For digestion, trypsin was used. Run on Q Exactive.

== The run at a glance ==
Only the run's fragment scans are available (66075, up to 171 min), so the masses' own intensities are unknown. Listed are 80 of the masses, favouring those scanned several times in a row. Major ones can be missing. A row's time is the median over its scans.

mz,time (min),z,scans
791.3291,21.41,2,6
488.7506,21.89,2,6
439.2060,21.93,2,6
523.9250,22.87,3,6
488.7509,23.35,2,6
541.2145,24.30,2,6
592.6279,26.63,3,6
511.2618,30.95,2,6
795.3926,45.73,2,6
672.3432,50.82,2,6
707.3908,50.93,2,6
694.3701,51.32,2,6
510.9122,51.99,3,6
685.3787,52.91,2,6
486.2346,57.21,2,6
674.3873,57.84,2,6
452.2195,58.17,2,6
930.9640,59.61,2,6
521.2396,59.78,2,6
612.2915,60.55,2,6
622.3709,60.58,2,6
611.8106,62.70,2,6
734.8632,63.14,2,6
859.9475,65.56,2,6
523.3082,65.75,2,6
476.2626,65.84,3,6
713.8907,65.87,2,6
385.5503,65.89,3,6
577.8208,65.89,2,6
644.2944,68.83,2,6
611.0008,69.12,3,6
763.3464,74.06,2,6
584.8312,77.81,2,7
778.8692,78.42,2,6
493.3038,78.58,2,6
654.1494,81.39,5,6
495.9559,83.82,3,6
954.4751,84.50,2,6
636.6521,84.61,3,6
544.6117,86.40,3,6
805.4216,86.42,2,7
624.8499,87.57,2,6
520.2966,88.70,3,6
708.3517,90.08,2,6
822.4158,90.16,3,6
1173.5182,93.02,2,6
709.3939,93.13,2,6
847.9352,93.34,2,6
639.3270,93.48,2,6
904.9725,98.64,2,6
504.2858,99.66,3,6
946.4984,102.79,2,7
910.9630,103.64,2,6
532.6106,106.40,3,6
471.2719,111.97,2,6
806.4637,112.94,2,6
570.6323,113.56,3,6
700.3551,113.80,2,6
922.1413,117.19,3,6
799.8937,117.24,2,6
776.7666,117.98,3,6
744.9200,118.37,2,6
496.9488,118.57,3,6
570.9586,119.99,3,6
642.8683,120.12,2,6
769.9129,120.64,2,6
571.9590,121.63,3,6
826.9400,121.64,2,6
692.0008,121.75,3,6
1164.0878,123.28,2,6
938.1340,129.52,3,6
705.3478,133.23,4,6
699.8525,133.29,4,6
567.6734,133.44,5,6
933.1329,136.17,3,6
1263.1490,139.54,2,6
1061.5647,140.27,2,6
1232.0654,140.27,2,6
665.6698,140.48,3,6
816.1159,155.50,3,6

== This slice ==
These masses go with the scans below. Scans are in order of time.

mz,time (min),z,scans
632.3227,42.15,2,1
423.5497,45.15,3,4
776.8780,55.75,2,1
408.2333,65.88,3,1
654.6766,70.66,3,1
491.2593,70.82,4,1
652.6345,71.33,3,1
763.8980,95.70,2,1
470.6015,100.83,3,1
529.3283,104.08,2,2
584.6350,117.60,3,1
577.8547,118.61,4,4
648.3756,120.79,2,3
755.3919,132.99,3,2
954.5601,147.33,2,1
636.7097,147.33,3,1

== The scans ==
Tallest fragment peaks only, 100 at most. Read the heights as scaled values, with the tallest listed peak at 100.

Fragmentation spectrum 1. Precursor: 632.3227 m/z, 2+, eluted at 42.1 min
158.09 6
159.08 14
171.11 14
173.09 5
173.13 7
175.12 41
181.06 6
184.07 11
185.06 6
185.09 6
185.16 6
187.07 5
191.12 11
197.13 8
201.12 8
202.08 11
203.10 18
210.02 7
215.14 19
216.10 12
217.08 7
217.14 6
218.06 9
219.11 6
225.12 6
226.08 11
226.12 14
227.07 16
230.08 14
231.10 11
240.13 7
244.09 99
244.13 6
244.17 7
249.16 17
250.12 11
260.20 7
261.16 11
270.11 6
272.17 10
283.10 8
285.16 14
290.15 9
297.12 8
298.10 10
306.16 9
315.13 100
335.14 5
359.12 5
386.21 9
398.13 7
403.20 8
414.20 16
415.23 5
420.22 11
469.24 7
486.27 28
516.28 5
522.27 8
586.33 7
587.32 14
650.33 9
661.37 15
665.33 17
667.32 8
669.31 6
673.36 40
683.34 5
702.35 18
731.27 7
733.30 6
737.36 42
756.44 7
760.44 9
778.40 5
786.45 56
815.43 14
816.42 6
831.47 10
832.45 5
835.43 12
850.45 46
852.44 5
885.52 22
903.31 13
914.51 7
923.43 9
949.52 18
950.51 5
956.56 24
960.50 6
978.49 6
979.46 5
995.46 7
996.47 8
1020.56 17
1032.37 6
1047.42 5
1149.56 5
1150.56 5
Peaks accounted for: y1 = 175.12, y4 = 522.27, y5 = 650.33, y6 = 737.36, y7 = 850.45, y8 = 949.52, b2 = 244.09, b3 = 315.13, b4 = 414.20, y1-NH3 = 158.09, y5-CH4SO = 586.33, y6-CH4SO = 673.36, y7-CH4SO = 786.45, y8-CH4SO = 885.52, y9-CH4SO = 956.56, b2-H2O = 226.08, b2-NH3 = 227.07, b3-H2O = 297.12, b3-NH3 = 298.10, a2 = 216.10, a4 = 386.21
Suggested sequence: DQAVLSQTM[Oxidation]VR
Probability: 0.99

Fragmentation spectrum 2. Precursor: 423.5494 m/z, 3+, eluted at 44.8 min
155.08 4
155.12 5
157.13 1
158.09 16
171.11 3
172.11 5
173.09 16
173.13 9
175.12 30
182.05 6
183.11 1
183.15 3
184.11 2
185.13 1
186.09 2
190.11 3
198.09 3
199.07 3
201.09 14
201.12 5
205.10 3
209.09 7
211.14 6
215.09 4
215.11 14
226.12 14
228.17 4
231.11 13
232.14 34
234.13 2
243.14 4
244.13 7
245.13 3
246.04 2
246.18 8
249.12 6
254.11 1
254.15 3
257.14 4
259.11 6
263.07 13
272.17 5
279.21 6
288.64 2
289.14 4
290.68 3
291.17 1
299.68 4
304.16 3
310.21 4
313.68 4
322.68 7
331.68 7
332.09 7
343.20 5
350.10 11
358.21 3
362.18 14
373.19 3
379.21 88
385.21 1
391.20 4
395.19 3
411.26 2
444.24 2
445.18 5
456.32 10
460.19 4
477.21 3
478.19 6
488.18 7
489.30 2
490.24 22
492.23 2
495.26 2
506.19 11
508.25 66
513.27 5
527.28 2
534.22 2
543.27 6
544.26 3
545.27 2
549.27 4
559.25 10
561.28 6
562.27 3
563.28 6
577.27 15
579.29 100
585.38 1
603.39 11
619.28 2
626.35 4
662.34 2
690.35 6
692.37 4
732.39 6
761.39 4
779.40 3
Peaks accounted for: y1 = 175.12, y2 = 232.14, y3 = 379.21, y3²⁺ = 190.11, y4 = 508.25, y5 = 579.29, y6 = 692.37, y7 = 779.40, b2 = 228.17, b3 = 343.20, b5 = 577.27, b5²⁺ = 289.14, b6 = 690.35, b7 = 761.39, y1-NH3 = 158.09, y2-NH3 = 215.11, y3-NH3 = 362.18, y4-H2O = 490.24, y5-H2O = 561.28, y5-NH3 = 562.27, b2-NH3 = 211.14, b5-CH4SO = 513.27, b5-H2O = 559.25, b6-CH4SO = 626.35, a5 = 549.27, internal-LA-CO = 157.13, internal-AE-CO = 173.09, internal-SL-CO = 173.13, internal-SL-H2O = 183.11, internal-LA = 185.13, internal-AE = 201.09, internal-SL = 201.12, internal-FG = 205.10, internal-KD = 244.13, internal-DM[Oxidation] = 263.07, internal-DM[Oxidation]S-H2O = 332.09, internal-DM[Oxidation]S = 350.10, internal-KDM[Oxidation]S = 478.19
Suggested sequence: VKDM[Oxidation]SLAEFGR
Probability: 0.99

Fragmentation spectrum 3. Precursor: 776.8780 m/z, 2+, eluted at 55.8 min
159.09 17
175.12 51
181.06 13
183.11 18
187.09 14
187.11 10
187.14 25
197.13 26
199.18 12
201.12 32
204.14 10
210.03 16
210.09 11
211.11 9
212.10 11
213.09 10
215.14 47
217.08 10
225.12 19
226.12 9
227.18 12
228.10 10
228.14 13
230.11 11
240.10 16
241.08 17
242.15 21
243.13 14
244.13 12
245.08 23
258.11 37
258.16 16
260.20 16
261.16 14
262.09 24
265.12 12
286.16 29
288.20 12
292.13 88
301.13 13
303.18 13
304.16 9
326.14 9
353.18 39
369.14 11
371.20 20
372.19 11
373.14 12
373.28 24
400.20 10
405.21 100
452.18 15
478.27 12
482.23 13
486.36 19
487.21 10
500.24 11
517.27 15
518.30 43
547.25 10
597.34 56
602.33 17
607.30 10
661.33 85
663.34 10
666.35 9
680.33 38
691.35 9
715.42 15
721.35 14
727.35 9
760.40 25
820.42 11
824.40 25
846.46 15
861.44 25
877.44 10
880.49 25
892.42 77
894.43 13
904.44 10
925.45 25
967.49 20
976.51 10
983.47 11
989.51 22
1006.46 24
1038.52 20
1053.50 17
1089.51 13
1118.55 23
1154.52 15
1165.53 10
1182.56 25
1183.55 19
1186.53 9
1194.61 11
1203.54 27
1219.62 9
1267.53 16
Peaks accounted for: y1 = 175.12, y2 = 288.20, y5 = 661.33, y6 = 824.40, y7 = 925.45, y8 = 1053.50, y9 = 1182.56, b2 = 243.13, b3 = 371.20, b4 = 500.24, b7 = 892.42, y4-NH3 = 547.25, y5-CH4SO = 597.34, y6-CH4SO = 760.40, y7-CH4SO = 861.44, y8-CH4SO = 989.51, y9-CH4SO = 1118.55, y9-NH3 = 1165.53, b2-H2O = 225.12, b3-H2O = 353.18, b4-H2O = 482.23, a2 = 215.14, internal-QEQT = 487.21
Suggested sequence: ELQEQTYPEM[Oxidation]LR
Probability: 0.99

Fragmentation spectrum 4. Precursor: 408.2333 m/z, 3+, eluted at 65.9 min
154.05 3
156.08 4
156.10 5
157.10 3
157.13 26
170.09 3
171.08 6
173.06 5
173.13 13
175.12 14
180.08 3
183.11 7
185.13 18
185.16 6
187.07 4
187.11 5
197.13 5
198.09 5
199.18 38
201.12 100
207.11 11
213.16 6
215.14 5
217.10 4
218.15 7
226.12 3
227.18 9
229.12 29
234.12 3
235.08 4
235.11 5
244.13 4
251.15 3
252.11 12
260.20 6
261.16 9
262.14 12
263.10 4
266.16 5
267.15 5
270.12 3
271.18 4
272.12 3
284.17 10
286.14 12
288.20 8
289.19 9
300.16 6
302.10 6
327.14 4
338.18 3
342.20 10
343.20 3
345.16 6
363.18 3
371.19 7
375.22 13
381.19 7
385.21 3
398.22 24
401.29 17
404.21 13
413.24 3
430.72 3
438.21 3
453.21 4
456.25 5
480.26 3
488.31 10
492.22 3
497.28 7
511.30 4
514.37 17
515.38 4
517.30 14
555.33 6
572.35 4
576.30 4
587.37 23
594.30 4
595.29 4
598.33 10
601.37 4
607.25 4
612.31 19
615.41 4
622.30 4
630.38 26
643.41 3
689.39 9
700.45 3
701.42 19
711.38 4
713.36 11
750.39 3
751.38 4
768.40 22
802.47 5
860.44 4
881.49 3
Peaks accounted for: y2 = 284.17, y3 = 398.22, y4 = 497.28, y5 = 612.31, y6 = 711.38, y7 = 768.40, y8 = 881.49, b2 = 227.18, b3 = 342.20, y2-H2O = 266.16, y2-NH3 = 267.15, y3-NH3 = 381.19, y4-NH3 = 480.26, y5-H2O = 594.30, y5-NH3 = 595.29, y7-H2O = 750.39, y7-NH3 = 751.38, a2 = 199.18
Suggested sequence: LIDLGVDVNHK
Probability: 0.99

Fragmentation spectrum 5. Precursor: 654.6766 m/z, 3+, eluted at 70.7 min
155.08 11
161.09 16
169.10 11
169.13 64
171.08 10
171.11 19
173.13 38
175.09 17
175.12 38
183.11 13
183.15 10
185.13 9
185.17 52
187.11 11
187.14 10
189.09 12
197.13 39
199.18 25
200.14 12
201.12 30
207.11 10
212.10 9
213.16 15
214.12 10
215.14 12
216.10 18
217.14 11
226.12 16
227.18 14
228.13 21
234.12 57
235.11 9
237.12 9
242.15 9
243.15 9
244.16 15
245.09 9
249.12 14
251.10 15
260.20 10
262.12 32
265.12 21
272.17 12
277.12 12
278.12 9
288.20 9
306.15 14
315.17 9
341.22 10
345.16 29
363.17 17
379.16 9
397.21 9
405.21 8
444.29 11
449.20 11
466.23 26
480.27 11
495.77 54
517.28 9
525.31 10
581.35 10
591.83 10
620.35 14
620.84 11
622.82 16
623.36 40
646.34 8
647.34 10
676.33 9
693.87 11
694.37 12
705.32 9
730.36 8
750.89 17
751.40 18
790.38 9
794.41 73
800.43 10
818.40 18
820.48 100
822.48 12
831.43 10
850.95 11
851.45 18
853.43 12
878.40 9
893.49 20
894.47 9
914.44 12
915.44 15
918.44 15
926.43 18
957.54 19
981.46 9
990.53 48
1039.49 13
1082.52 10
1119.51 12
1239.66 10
Peaks accounted for: y1 = 175.12, y2 = 288.20, y4 = 444.29, y5 = 581.35, y8 = 820.48, y9 = 957.54, y11²⁺ = 591.83, y12 = 1239.66, y12²⁺ = 620.35, y13²⁺ = 693.87, y14²⁺ = 750.89, y15²⁺ = 800.43, y16²⁺ = 850.95, b2 = 262.12, b3 = 363.17, b2-NH3 = 245.09, b3-H2O = 345.16, a2 = 234.12, internal-TVN = 315.17, y13²⁺ isotope = 694.37, y14²⁺ isotope = 751.40, y16²⁺ isotope = 851.45
Suggested sequence: NFTVNFGPQHPAAHGVLR
Probability: 0.99

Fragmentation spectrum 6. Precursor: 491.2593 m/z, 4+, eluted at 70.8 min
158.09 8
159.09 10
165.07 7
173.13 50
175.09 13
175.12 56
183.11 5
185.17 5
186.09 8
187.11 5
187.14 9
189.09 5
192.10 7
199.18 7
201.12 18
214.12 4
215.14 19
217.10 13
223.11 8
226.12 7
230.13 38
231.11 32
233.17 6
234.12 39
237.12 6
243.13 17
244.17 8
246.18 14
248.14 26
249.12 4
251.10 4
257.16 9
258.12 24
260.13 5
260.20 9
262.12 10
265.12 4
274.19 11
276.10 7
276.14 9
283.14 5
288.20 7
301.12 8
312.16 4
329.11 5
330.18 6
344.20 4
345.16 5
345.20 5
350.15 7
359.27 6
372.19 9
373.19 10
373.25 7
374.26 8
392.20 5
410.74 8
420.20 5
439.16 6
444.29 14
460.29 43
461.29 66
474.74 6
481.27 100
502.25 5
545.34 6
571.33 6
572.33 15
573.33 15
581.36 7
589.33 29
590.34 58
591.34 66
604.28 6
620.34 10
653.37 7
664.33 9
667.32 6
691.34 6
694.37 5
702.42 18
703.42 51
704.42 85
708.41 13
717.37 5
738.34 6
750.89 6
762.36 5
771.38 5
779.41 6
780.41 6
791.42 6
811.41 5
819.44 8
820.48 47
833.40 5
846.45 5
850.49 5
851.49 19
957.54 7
Same neutral mass as scan 5, in a different charge state and at about the same time. The peaks in common include scan 5's y1, y2, y4, y5, y8, y9, y12²⁺ and y14²⁺.
Peaks accounted for: y1 = 175.12, y2 = 288.20, y4 = 444.29, y5 = 581.36, y8 = 820.48, y8²⁺ = 410.74, y9 = 957.54, y12²⁺ = 620.34, y14²⁺ = 750.89, b2 = 262.12, b13²⁺ = 691.34, y1-NH3 = 158.09, b3-H2O = 345.16, b7-H2O = 762.36, a2 = 234.12
Suggested sequence: NFTVNFGPQHPAAHGVLR
Probability: 0.99

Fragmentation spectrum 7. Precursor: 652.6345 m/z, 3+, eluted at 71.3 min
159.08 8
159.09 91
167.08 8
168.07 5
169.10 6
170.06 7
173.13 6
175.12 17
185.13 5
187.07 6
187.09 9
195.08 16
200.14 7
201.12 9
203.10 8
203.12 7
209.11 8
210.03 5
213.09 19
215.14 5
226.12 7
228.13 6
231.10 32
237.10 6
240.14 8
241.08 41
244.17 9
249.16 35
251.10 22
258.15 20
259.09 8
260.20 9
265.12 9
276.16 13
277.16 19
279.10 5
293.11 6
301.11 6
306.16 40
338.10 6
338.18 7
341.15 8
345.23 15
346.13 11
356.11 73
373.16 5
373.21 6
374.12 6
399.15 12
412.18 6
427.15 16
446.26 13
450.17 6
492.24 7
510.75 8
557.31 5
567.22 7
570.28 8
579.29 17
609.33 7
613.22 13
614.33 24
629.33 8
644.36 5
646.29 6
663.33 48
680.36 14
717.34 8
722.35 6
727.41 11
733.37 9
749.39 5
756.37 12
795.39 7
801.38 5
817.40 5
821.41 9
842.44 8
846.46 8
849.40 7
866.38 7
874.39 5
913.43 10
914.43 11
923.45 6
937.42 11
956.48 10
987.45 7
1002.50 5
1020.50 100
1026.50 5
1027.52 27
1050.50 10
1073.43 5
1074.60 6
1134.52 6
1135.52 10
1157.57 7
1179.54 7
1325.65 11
Peaks accounted for: y2 = 276.16, y4 = 446.26, y5 = 609.33, y6 = 680.36, y7 = 795.39, y8 = 923.45, y9 = 1020.50, y9²⁺ = 510.75, y10 = 1157.57, y10²⁺ = 579.29, y12 = 1325.65, y12²⁺ = 663.33, y13²⁺ = 756.37, y15²⁺ = 849.40, b2 = 259.09, b3 = 374.12, y2-H2O = 258.15, y9-H2O = 1002.50, y10-H2O²⁺ = 570.28, b2-H2O = 241.08, b3-H2O = 356.11, b4-H2O = 427.15, b5-H2O = 613.22, a2 = 231.10, a3 = 346.13, internal-DA-CO = 159.08, internal-PA = 169.10, internal-DA = 187.07, internal-AH = 209.11, internal-PQ = 226.12, internal-PAH = 306.16, internal-PQD = 341.15, internal-PQDA = 412.18, internal-WPAH = 492.24, internal-PAHPQD = 646.29, imm W = 159.09
Suggested sequence: EEDAWPAHPQDAYGLEK
Probability: 0.99

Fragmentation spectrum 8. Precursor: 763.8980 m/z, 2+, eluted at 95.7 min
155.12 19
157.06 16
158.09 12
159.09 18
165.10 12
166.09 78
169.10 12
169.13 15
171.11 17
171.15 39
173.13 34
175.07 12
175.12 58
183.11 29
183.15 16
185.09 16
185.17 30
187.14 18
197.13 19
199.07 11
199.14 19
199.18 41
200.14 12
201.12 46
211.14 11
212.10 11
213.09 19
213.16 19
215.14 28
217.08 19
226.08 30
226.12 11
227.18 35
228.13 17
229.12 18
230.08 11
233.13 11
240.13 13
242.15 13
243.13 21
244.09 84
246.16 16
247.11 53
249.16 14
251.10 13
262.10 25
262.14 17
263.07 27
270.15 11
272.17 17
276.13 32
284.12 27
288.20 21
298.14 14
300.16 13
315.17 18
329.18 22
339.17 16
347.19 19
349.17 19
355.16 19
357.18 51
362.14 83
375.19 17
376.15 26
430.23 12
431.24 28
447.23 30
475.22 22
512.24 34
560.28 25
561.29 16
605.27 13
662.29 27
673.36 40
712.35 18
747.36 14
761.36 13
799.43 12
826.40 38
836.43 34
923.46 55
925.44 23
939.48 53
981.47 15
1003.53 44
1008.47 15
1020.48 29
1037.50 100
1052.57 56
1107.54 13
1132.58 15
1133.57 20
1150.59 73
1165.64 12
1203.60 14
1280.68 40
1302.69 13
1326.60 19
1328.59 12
Peaks accounted for: y2 = 262.14, y3 = 349.17, y4 = 512.24, y6 = 712.35, y7 = 826.40, y8 = 939.48, y9 = 1052.57, y10 = 1165.64, y11 = 1280.68, b2 = 247.11, b3 = 362.14, b4 = 475.22, b2-CH4SO = 183.11, b3-CH4SO = 298.14, a4 = 447.23
Suggested sequence: VM[Oxidation]DIIINSLYSDK
Probability: 0.99

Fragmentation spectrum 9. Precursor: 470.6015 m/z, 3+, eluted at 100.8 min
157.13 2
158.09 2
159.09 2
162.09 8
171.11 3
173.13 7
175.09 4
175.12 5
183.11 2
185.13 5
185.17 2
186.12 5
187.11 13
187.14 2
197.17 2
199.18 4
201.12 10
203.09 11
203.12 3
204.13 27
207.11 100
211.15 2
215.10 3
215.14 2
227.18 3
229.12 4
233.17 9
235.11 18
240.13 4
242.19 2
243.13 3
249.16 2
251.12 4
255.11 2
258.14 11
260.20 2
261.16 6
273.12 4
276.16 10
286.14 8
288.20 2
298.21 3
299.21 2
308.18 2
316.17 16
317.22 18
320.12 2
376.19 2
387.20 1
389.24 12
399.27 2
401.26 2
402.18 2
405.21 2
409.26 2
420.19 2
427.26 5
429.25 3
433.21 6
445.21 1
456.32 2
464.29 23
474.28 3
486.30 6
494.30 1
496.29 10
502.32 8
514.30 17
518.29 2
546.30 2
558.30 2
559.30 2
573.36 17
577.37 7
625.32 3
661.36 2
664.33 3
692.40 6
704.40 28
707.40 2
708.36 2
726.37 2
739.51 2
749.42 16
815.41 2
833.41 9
Peaks accounted for: y3 = 317.22, y4 = 464.29, y6 = 692.40, y7 = 749.42, b2 = 242.19, b3 = 299.21, b6 = 514.30, b7 = 661.36, y2-NH3 = 201.12, b6-H2O = 496.29, a6 = 486.30
Suggested sequence: KLGSGAFGEVFVAK
Probability: 0.99

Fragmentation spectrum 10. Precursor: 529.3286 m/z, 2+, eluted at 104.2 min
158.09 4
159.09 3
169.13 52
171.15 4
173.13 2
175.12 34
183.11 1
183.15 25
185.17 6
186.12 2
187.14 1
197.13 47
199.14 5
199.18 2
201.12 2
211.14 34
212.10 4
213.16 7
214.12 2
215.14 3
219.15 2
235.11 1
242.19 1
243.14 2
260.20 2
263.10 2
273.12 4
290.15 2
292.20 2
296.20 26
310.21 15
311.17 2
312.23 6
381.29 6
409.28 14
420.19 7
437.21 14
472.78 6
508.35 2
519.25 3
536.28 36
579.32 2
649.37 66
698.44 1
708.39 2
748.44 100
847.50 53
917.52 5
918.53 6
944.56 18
Peaks accounted for: y1 = 175.12, y5 = 649.37, y6 = 748.44, y7 = 847.50, y8 = 944.56, y8²⁺ = 472.78, b2 = 211.14, b3 = 310.21, b4 = 409.28, y1-NH3 = 158.09, b3-H2O = 292.20, a2 = 183.15, internal-PV-CO = 169.13, internal-PV = 197.13
Suggested sequence: IPVVAQFKR
Probability: 0.65

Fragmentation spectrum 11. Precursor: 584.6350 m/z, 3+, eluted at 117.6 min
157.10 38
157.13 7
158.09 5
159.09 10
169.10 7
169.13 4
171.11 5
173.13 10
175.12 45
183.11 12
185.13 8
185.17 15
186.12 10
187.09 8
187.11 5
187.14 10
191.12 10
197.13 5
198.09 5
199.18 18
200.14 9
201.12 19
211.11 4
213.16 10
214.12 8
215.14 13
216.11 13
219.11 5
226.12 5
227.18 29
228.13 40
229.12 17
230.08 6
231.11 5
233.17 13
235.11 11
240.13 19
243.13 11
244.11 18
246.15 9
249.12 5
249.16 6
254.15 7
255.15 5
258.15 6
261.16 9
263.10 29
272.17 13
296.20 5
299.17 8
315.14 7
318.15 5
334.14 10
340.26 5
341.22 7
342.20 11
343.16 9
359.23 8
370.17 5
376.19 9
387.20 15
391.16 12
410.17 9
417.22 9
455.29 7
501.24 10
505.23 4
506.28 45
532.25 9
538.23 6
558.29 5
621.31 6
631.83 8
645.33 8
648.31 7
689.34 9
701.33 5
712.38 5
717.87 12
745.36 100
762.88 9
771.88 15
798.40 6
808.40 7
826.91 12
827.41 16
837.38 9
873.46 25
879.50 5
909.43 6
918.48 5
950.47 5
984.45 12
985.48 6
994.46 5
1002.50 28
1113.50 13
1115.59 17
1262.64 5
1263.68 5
Peaks accounted for: y1 = 175.12, y3 = 387.20, y4 = 501.24, y5 = 648.31, y6 = 745.36, y7 = 873.46, y8 = 1002.50, y9 = 1115.59, y9²⁺ = 558.29, y10 = 1262.64, y10²⁺ = 631.83, y11²⁺ = 689.34, y12²⁺ = 762.88, y13²⁺ = 798.40, y14²⁺ = 826.91, b2 = 157.10, b3 = 228.13, y1-NH3 = 158.09, y3-NH3 = 370.17, y8-NH3 = 985.48, a3 = 200.14, internal-AFD = 334.14, internal-DFL = 376.19, internal-GAFD = 391.16, internal-FDF = 410.17, y14²⁺ isotope = 827.41
Suggested sequence: VGAFDFLEKPFNPDR
Probability: 0.99

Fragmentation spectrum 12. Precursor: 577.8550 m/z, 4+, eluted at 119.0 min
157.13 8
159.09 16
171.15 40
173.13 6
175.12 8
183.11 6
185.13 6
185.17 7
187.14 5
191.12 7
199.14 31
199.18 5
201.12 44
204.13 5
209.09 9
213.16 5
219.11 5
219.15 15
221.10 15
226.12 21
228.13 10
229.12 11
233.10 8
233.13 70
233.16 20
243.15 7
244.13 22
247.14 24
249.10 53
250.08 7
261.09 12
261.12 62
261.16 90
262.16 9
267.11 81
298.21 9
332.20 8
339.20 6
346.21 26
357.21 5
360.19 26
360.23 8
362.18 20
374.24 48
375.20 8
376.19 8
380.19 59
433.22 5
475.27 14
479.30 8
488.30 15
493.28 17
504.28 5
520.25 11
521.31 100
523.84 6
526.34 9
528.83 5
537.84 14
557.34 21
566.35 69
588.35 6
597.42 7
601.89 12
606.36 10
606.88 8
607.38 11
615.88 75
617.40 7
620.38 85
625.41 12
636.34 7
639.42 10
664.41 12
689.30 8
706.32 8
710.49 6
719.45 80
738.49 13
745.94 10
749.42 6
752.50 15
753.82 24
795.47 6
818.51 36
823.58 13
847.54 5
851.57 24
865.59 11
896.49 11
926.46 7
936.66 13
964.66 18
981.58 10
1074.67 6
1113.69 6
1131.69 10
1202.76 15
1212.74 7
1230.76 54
Peaks accounted for: no ion series assigned
Suggested sequence: unassigned

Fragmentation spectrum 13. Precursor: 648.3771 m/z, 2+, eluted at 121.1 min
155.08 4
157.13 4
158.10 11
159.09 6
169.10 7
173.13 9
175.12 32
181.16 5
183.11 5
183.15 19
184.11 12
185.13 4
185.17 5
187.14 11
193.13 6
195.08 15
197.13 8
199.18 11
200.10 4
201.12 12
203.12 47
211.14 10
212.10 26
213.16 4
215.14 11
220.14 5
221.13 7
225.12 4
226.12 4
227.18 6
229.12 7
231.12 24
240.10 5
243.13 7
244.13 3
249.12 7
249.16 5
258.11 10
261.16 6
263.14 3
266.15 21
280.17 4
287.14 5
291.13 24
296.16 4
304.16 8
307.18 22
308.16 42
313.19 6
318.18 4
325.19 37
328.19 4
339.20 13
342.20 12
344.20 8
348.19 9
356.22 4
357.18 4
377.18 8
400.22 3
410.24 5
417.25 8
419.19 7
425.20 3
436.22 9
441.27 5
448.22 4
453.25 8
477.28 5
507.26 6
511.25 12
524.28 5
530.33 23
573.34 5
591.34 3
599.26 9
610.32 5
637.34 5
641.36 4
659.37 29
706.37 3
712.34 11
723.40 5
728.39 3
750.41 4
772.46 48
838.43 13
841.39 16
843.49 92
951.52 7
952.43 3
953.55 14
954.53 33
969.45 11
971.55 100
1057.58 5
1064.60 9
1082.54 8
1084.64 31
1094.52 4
Peaks accounted for: y1 = 175.12, y2 = 304.16, y3 = 417.25, y4 = 530.33, y5 = 659.37, y6 = 772.46, y7 = 843.49, y8 = 971.55, y9 = 1084.64, y10²⁺ = 591.34, b2 = 212.10, b3 = 325.19, b4 = 453.25, b5 = 524.28, y2-NH3 = 287.14, y3-NH3 = 400.22, y5-H2O = 641.36, y8-H2O = 953.55, y8-NH3 = 954.53, y8-H2O²⁺ = 477.28, b2-NH3 = 195.08, b3-H2O = 307.18, b3-NH3 = 308.16, b4-NH3 = 436.22, b5-NH3 = 507.26, a2 = 184.11, internal-AL-CO = 157.13, internal-PL-CO = 183.15, internal-AL = 185.13, internal-LI-CO = 199.18, internal-QA = 200.10, internal-PL = 211.14, internal-LE-CO = 215.14, internal-LE-H2O = 225.12, internal-LI = 227.18, internal-LE = 243.13, internal-LQA = 313.19, internal-PLQ = 339.20, internal-LEL = 356.22, internal-PLQA = 410.24
Suggested sequence: NPLQALELIER
Probability: 0.99

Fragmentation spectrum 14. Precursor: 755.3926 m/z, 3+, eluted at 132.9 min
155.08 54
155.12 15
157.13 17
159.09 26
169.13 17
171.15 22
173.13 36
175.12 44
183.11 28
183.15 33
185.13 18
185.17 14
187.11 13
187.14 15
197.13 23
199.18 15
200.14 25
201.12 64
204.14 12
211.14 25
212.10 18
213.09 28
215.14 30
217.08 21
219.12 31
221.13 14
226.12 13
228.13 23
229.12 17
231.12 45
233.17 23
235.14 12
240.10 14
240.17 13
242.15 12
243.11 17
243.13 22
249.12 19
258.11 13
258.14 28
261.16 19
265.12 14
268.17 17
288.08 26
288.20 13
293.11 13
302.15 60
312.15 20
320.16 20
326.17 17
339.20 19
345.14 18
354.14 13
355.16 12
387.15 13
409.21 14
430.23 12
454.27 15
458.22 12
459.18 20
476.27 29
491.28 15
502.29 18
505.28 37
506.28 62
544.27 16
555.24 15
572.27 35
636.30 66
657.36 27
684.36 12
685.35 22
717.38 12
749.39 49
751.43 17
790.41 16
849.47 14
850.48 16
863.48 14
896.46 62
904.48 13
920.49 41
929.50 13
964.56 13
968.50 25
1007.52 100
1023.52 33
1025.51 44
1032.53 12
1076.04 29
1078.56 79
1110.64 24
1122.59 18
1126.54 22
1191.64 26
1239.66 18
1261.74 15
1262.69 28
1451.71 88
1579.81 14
Peaks accounted for: y1 = 175.12, y2 = 288.20, y3²⁺ = 226.12, y7 = 968.50, y8 = 1025.51, y9 = 1122.59, y14 = 1579.81, y14²⁺ = 790.41, y19²⁺ = 1076.04, b2 = 229.12, y8-H2O = 1007.52, b10-H2O = 1023.52, a2 = 201.12, parent-H2O³⁺ = 749.39
Suggested sequence: LDYGVHIVSGTPGRVFDM[Dioxidation]IR
Probability: 0.35

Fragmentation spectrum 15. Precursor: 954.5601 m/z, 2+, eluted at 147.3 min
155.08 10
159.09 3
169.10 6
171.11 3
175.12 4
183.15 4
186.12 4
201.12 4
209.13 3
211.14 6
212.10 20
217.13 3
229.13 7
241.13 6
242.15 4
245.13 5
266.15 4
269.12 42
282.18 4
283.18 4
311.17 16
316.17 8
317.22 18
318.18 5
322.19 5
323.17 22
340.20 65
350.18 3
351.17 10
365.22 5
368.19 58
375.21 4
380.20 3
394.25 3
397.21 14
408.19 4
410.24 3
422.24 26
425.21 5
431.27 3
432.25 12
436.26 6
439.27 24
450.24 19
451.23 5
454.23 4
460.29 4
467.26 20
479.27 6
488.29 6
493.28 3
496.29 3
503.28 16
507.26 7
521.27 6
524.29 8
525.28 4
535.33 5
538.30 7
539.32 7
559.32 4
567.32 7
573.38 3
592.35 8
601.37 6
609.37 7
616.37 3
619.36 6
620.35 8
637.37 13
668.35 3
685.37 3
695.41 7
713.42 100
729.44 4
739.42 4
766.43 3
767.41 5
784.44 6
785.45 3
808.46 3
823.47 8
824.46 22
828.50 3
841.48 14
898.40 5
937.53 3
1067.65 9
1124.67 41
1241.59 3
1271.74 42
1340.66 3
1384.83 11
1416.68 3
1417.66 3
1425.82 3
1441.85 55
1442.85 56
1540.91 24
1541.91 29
Peaks accounted for: y3 = 317.22, y4 = 432.25, y5 = 503.28, y6 = 616.37, y7 = 713.42, y8 = 841.48, y10 = 1067.65, y11 = 1124.67, y12 = 1271.74, y13 = 1384.83, y14 = 1441.85, y15 = 1540.91, b2 = 155.08, b3 = 269.12, b4 = 368.19, b5 = 467.26, b6 = 524.29, b7 = 637.37, b8 = 784.44, y7-H2O = 695.41, y8-H2O = 823.47, y8-NH3 = 824.46, b4-H2O = 350.18, b4-NH3 = 351.17, b5-NH3 = 450.24, b6-NH3 = 507.26, b7-H2O = 619.36, b7-NH3 = 620.35, b8-H2O = 766.43, b8-NH3 = 767.41, a3 = 241.13, a4 = 340.20, a5 = 439.27, a6 = 496.29, a7 = 609.37, internal-GL = 171.11, internal-PL-CO = 183.15, internal-PL = 211.14, internal-PN = 212.10, internal-LQ = 242.15, internal-PLA = 282.18, internal-PNV = 311.17, internal-GLF = 318.18, internal-GLFG = 375.21, internal-PLAD = 397.21, internal-PNVV = 410.24, internal-LFGL = 431.27, internal-PLADG = 454.23, internal-PLADGL = 567.32, y14 isotope = 1442.85, y15 isotope = 1541.91
Suggested sequence: GPNVVGLFGLLQPLADGLK
Probability: 0.99

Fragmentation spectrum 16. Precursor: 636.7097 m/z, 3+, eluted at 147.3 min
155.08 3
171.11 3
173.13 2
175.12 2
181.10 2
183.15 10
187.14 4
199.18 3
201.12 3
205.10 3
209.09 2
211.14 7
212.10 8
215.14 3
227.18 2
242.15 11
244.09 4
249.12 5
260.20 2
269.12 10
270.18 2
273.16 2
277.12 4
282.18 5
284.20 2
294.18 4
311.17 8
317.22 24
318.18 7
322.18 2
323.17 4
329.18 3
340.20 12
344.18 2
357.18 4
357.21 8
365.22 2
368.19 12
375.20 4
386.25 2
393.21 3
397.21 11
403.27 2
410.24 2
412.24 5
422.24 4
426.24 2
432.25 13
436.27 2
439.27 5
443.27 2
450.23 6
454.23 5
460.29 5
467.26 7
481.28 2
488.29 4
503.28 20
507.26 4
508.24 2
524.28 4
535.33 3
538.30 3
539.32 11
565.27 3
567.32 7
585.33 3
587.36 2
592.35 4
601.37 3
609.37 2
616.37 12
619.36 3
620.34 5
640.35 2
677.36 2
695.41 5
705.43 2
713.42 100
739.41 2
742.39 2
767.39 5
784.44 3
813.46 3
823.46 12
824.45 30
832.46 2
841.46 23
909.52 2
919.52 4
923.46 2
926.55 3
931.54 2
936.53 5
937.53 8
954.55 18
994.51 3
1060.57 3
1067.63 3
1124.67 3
Same neutral mass as scan 15, at another charge and at about the same time. Recurring here: that scan's b6, b8, y3, y4, y5, y6, y7 and y11.
Peaks accounted for: y2 = 260.20, y3 = 317.22, y4 = 432.25, y5 = 503.28, y6 = 616.37, y7 = 713.42, y7²⁺ = 357.21, y11 = 1124.67, b2 = 155.08, b3 = 269.12, b4 = 368.19, b5 = 467.26, b6 = 524.28, b8 = 784.44, b9 = 841.46, b11 = 1067.63, y7-H2O = 695.41, y8-NH3 = 824.45, y8-H2O²⁺ = 412.24, b5-NH3 = 450.23, b6-NH3 = 507.26, b7-H2O = 619.36, b7-NH3 = 620.34, b10-H2O = 936.53, a4 = 340.20, a5 = 439.27, a9 = 813.46, parent²⁺ = 954.55, internal-GL = 171.11, internal-PL-CO = 183.15, internal-LL-CO = 199.18, internal-FG = 205.10, internal-PL = 211.14, internal-PN = 212.10, internal-LL = 227.18, internal-LQ = 242.15, internal-ADG = 244.09, internal-VGL = 270.18, internal-PLA = 282.18, internal-GLL = 284.20, internal-PNV = 311.17, internal-GLF = 318.18, internal-LADG = 357.18, internal-GLFG = 375.20, internal-PLAD = 397.21, internal-PNVV = 410.24, internal-PLADG = 454.23, internal-PLADGL = 567.32
Suggested sequence: GPNVVGLFGLLQPLADGLK
Probability: 0.99

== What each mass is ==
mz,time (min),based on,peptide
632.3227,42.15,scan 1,DQAVLSQTM[Oxidation]VR
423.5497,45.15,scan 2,VKDM[Oxidation]SLAEFGR
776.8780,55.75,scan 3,ELQEQTYPEM[Oxidation]LR
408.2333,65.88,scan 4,LIDLGVDVNHK
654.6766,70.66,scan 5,NFTVNFGPQHPAAHGVLR
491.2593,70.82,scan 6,NFTVNFGPQHPAAHGVLR
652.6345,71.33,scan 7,EEDAWPAHPQDAYGLEK
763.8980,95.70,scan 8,VM[Oxidation]DIIINSLYSDK
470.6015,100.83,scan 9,KLGSGAFGEVFVAK
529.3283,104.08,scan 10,IPVVAQFKR (uncertain)
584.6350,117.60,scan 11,VGAFDFLEKPFNPDR
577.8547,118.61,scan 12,unknown
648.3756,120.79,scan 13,NPLQALELIER
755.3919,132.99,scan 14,LDYGVHIVSGTPGRVFDM[Dioxidation]IR (only a guess)
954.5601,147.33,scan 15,GPNVVGLFGLLQPLADGLK
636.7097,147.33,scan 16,GPNVVGLFGLLQPLADGLK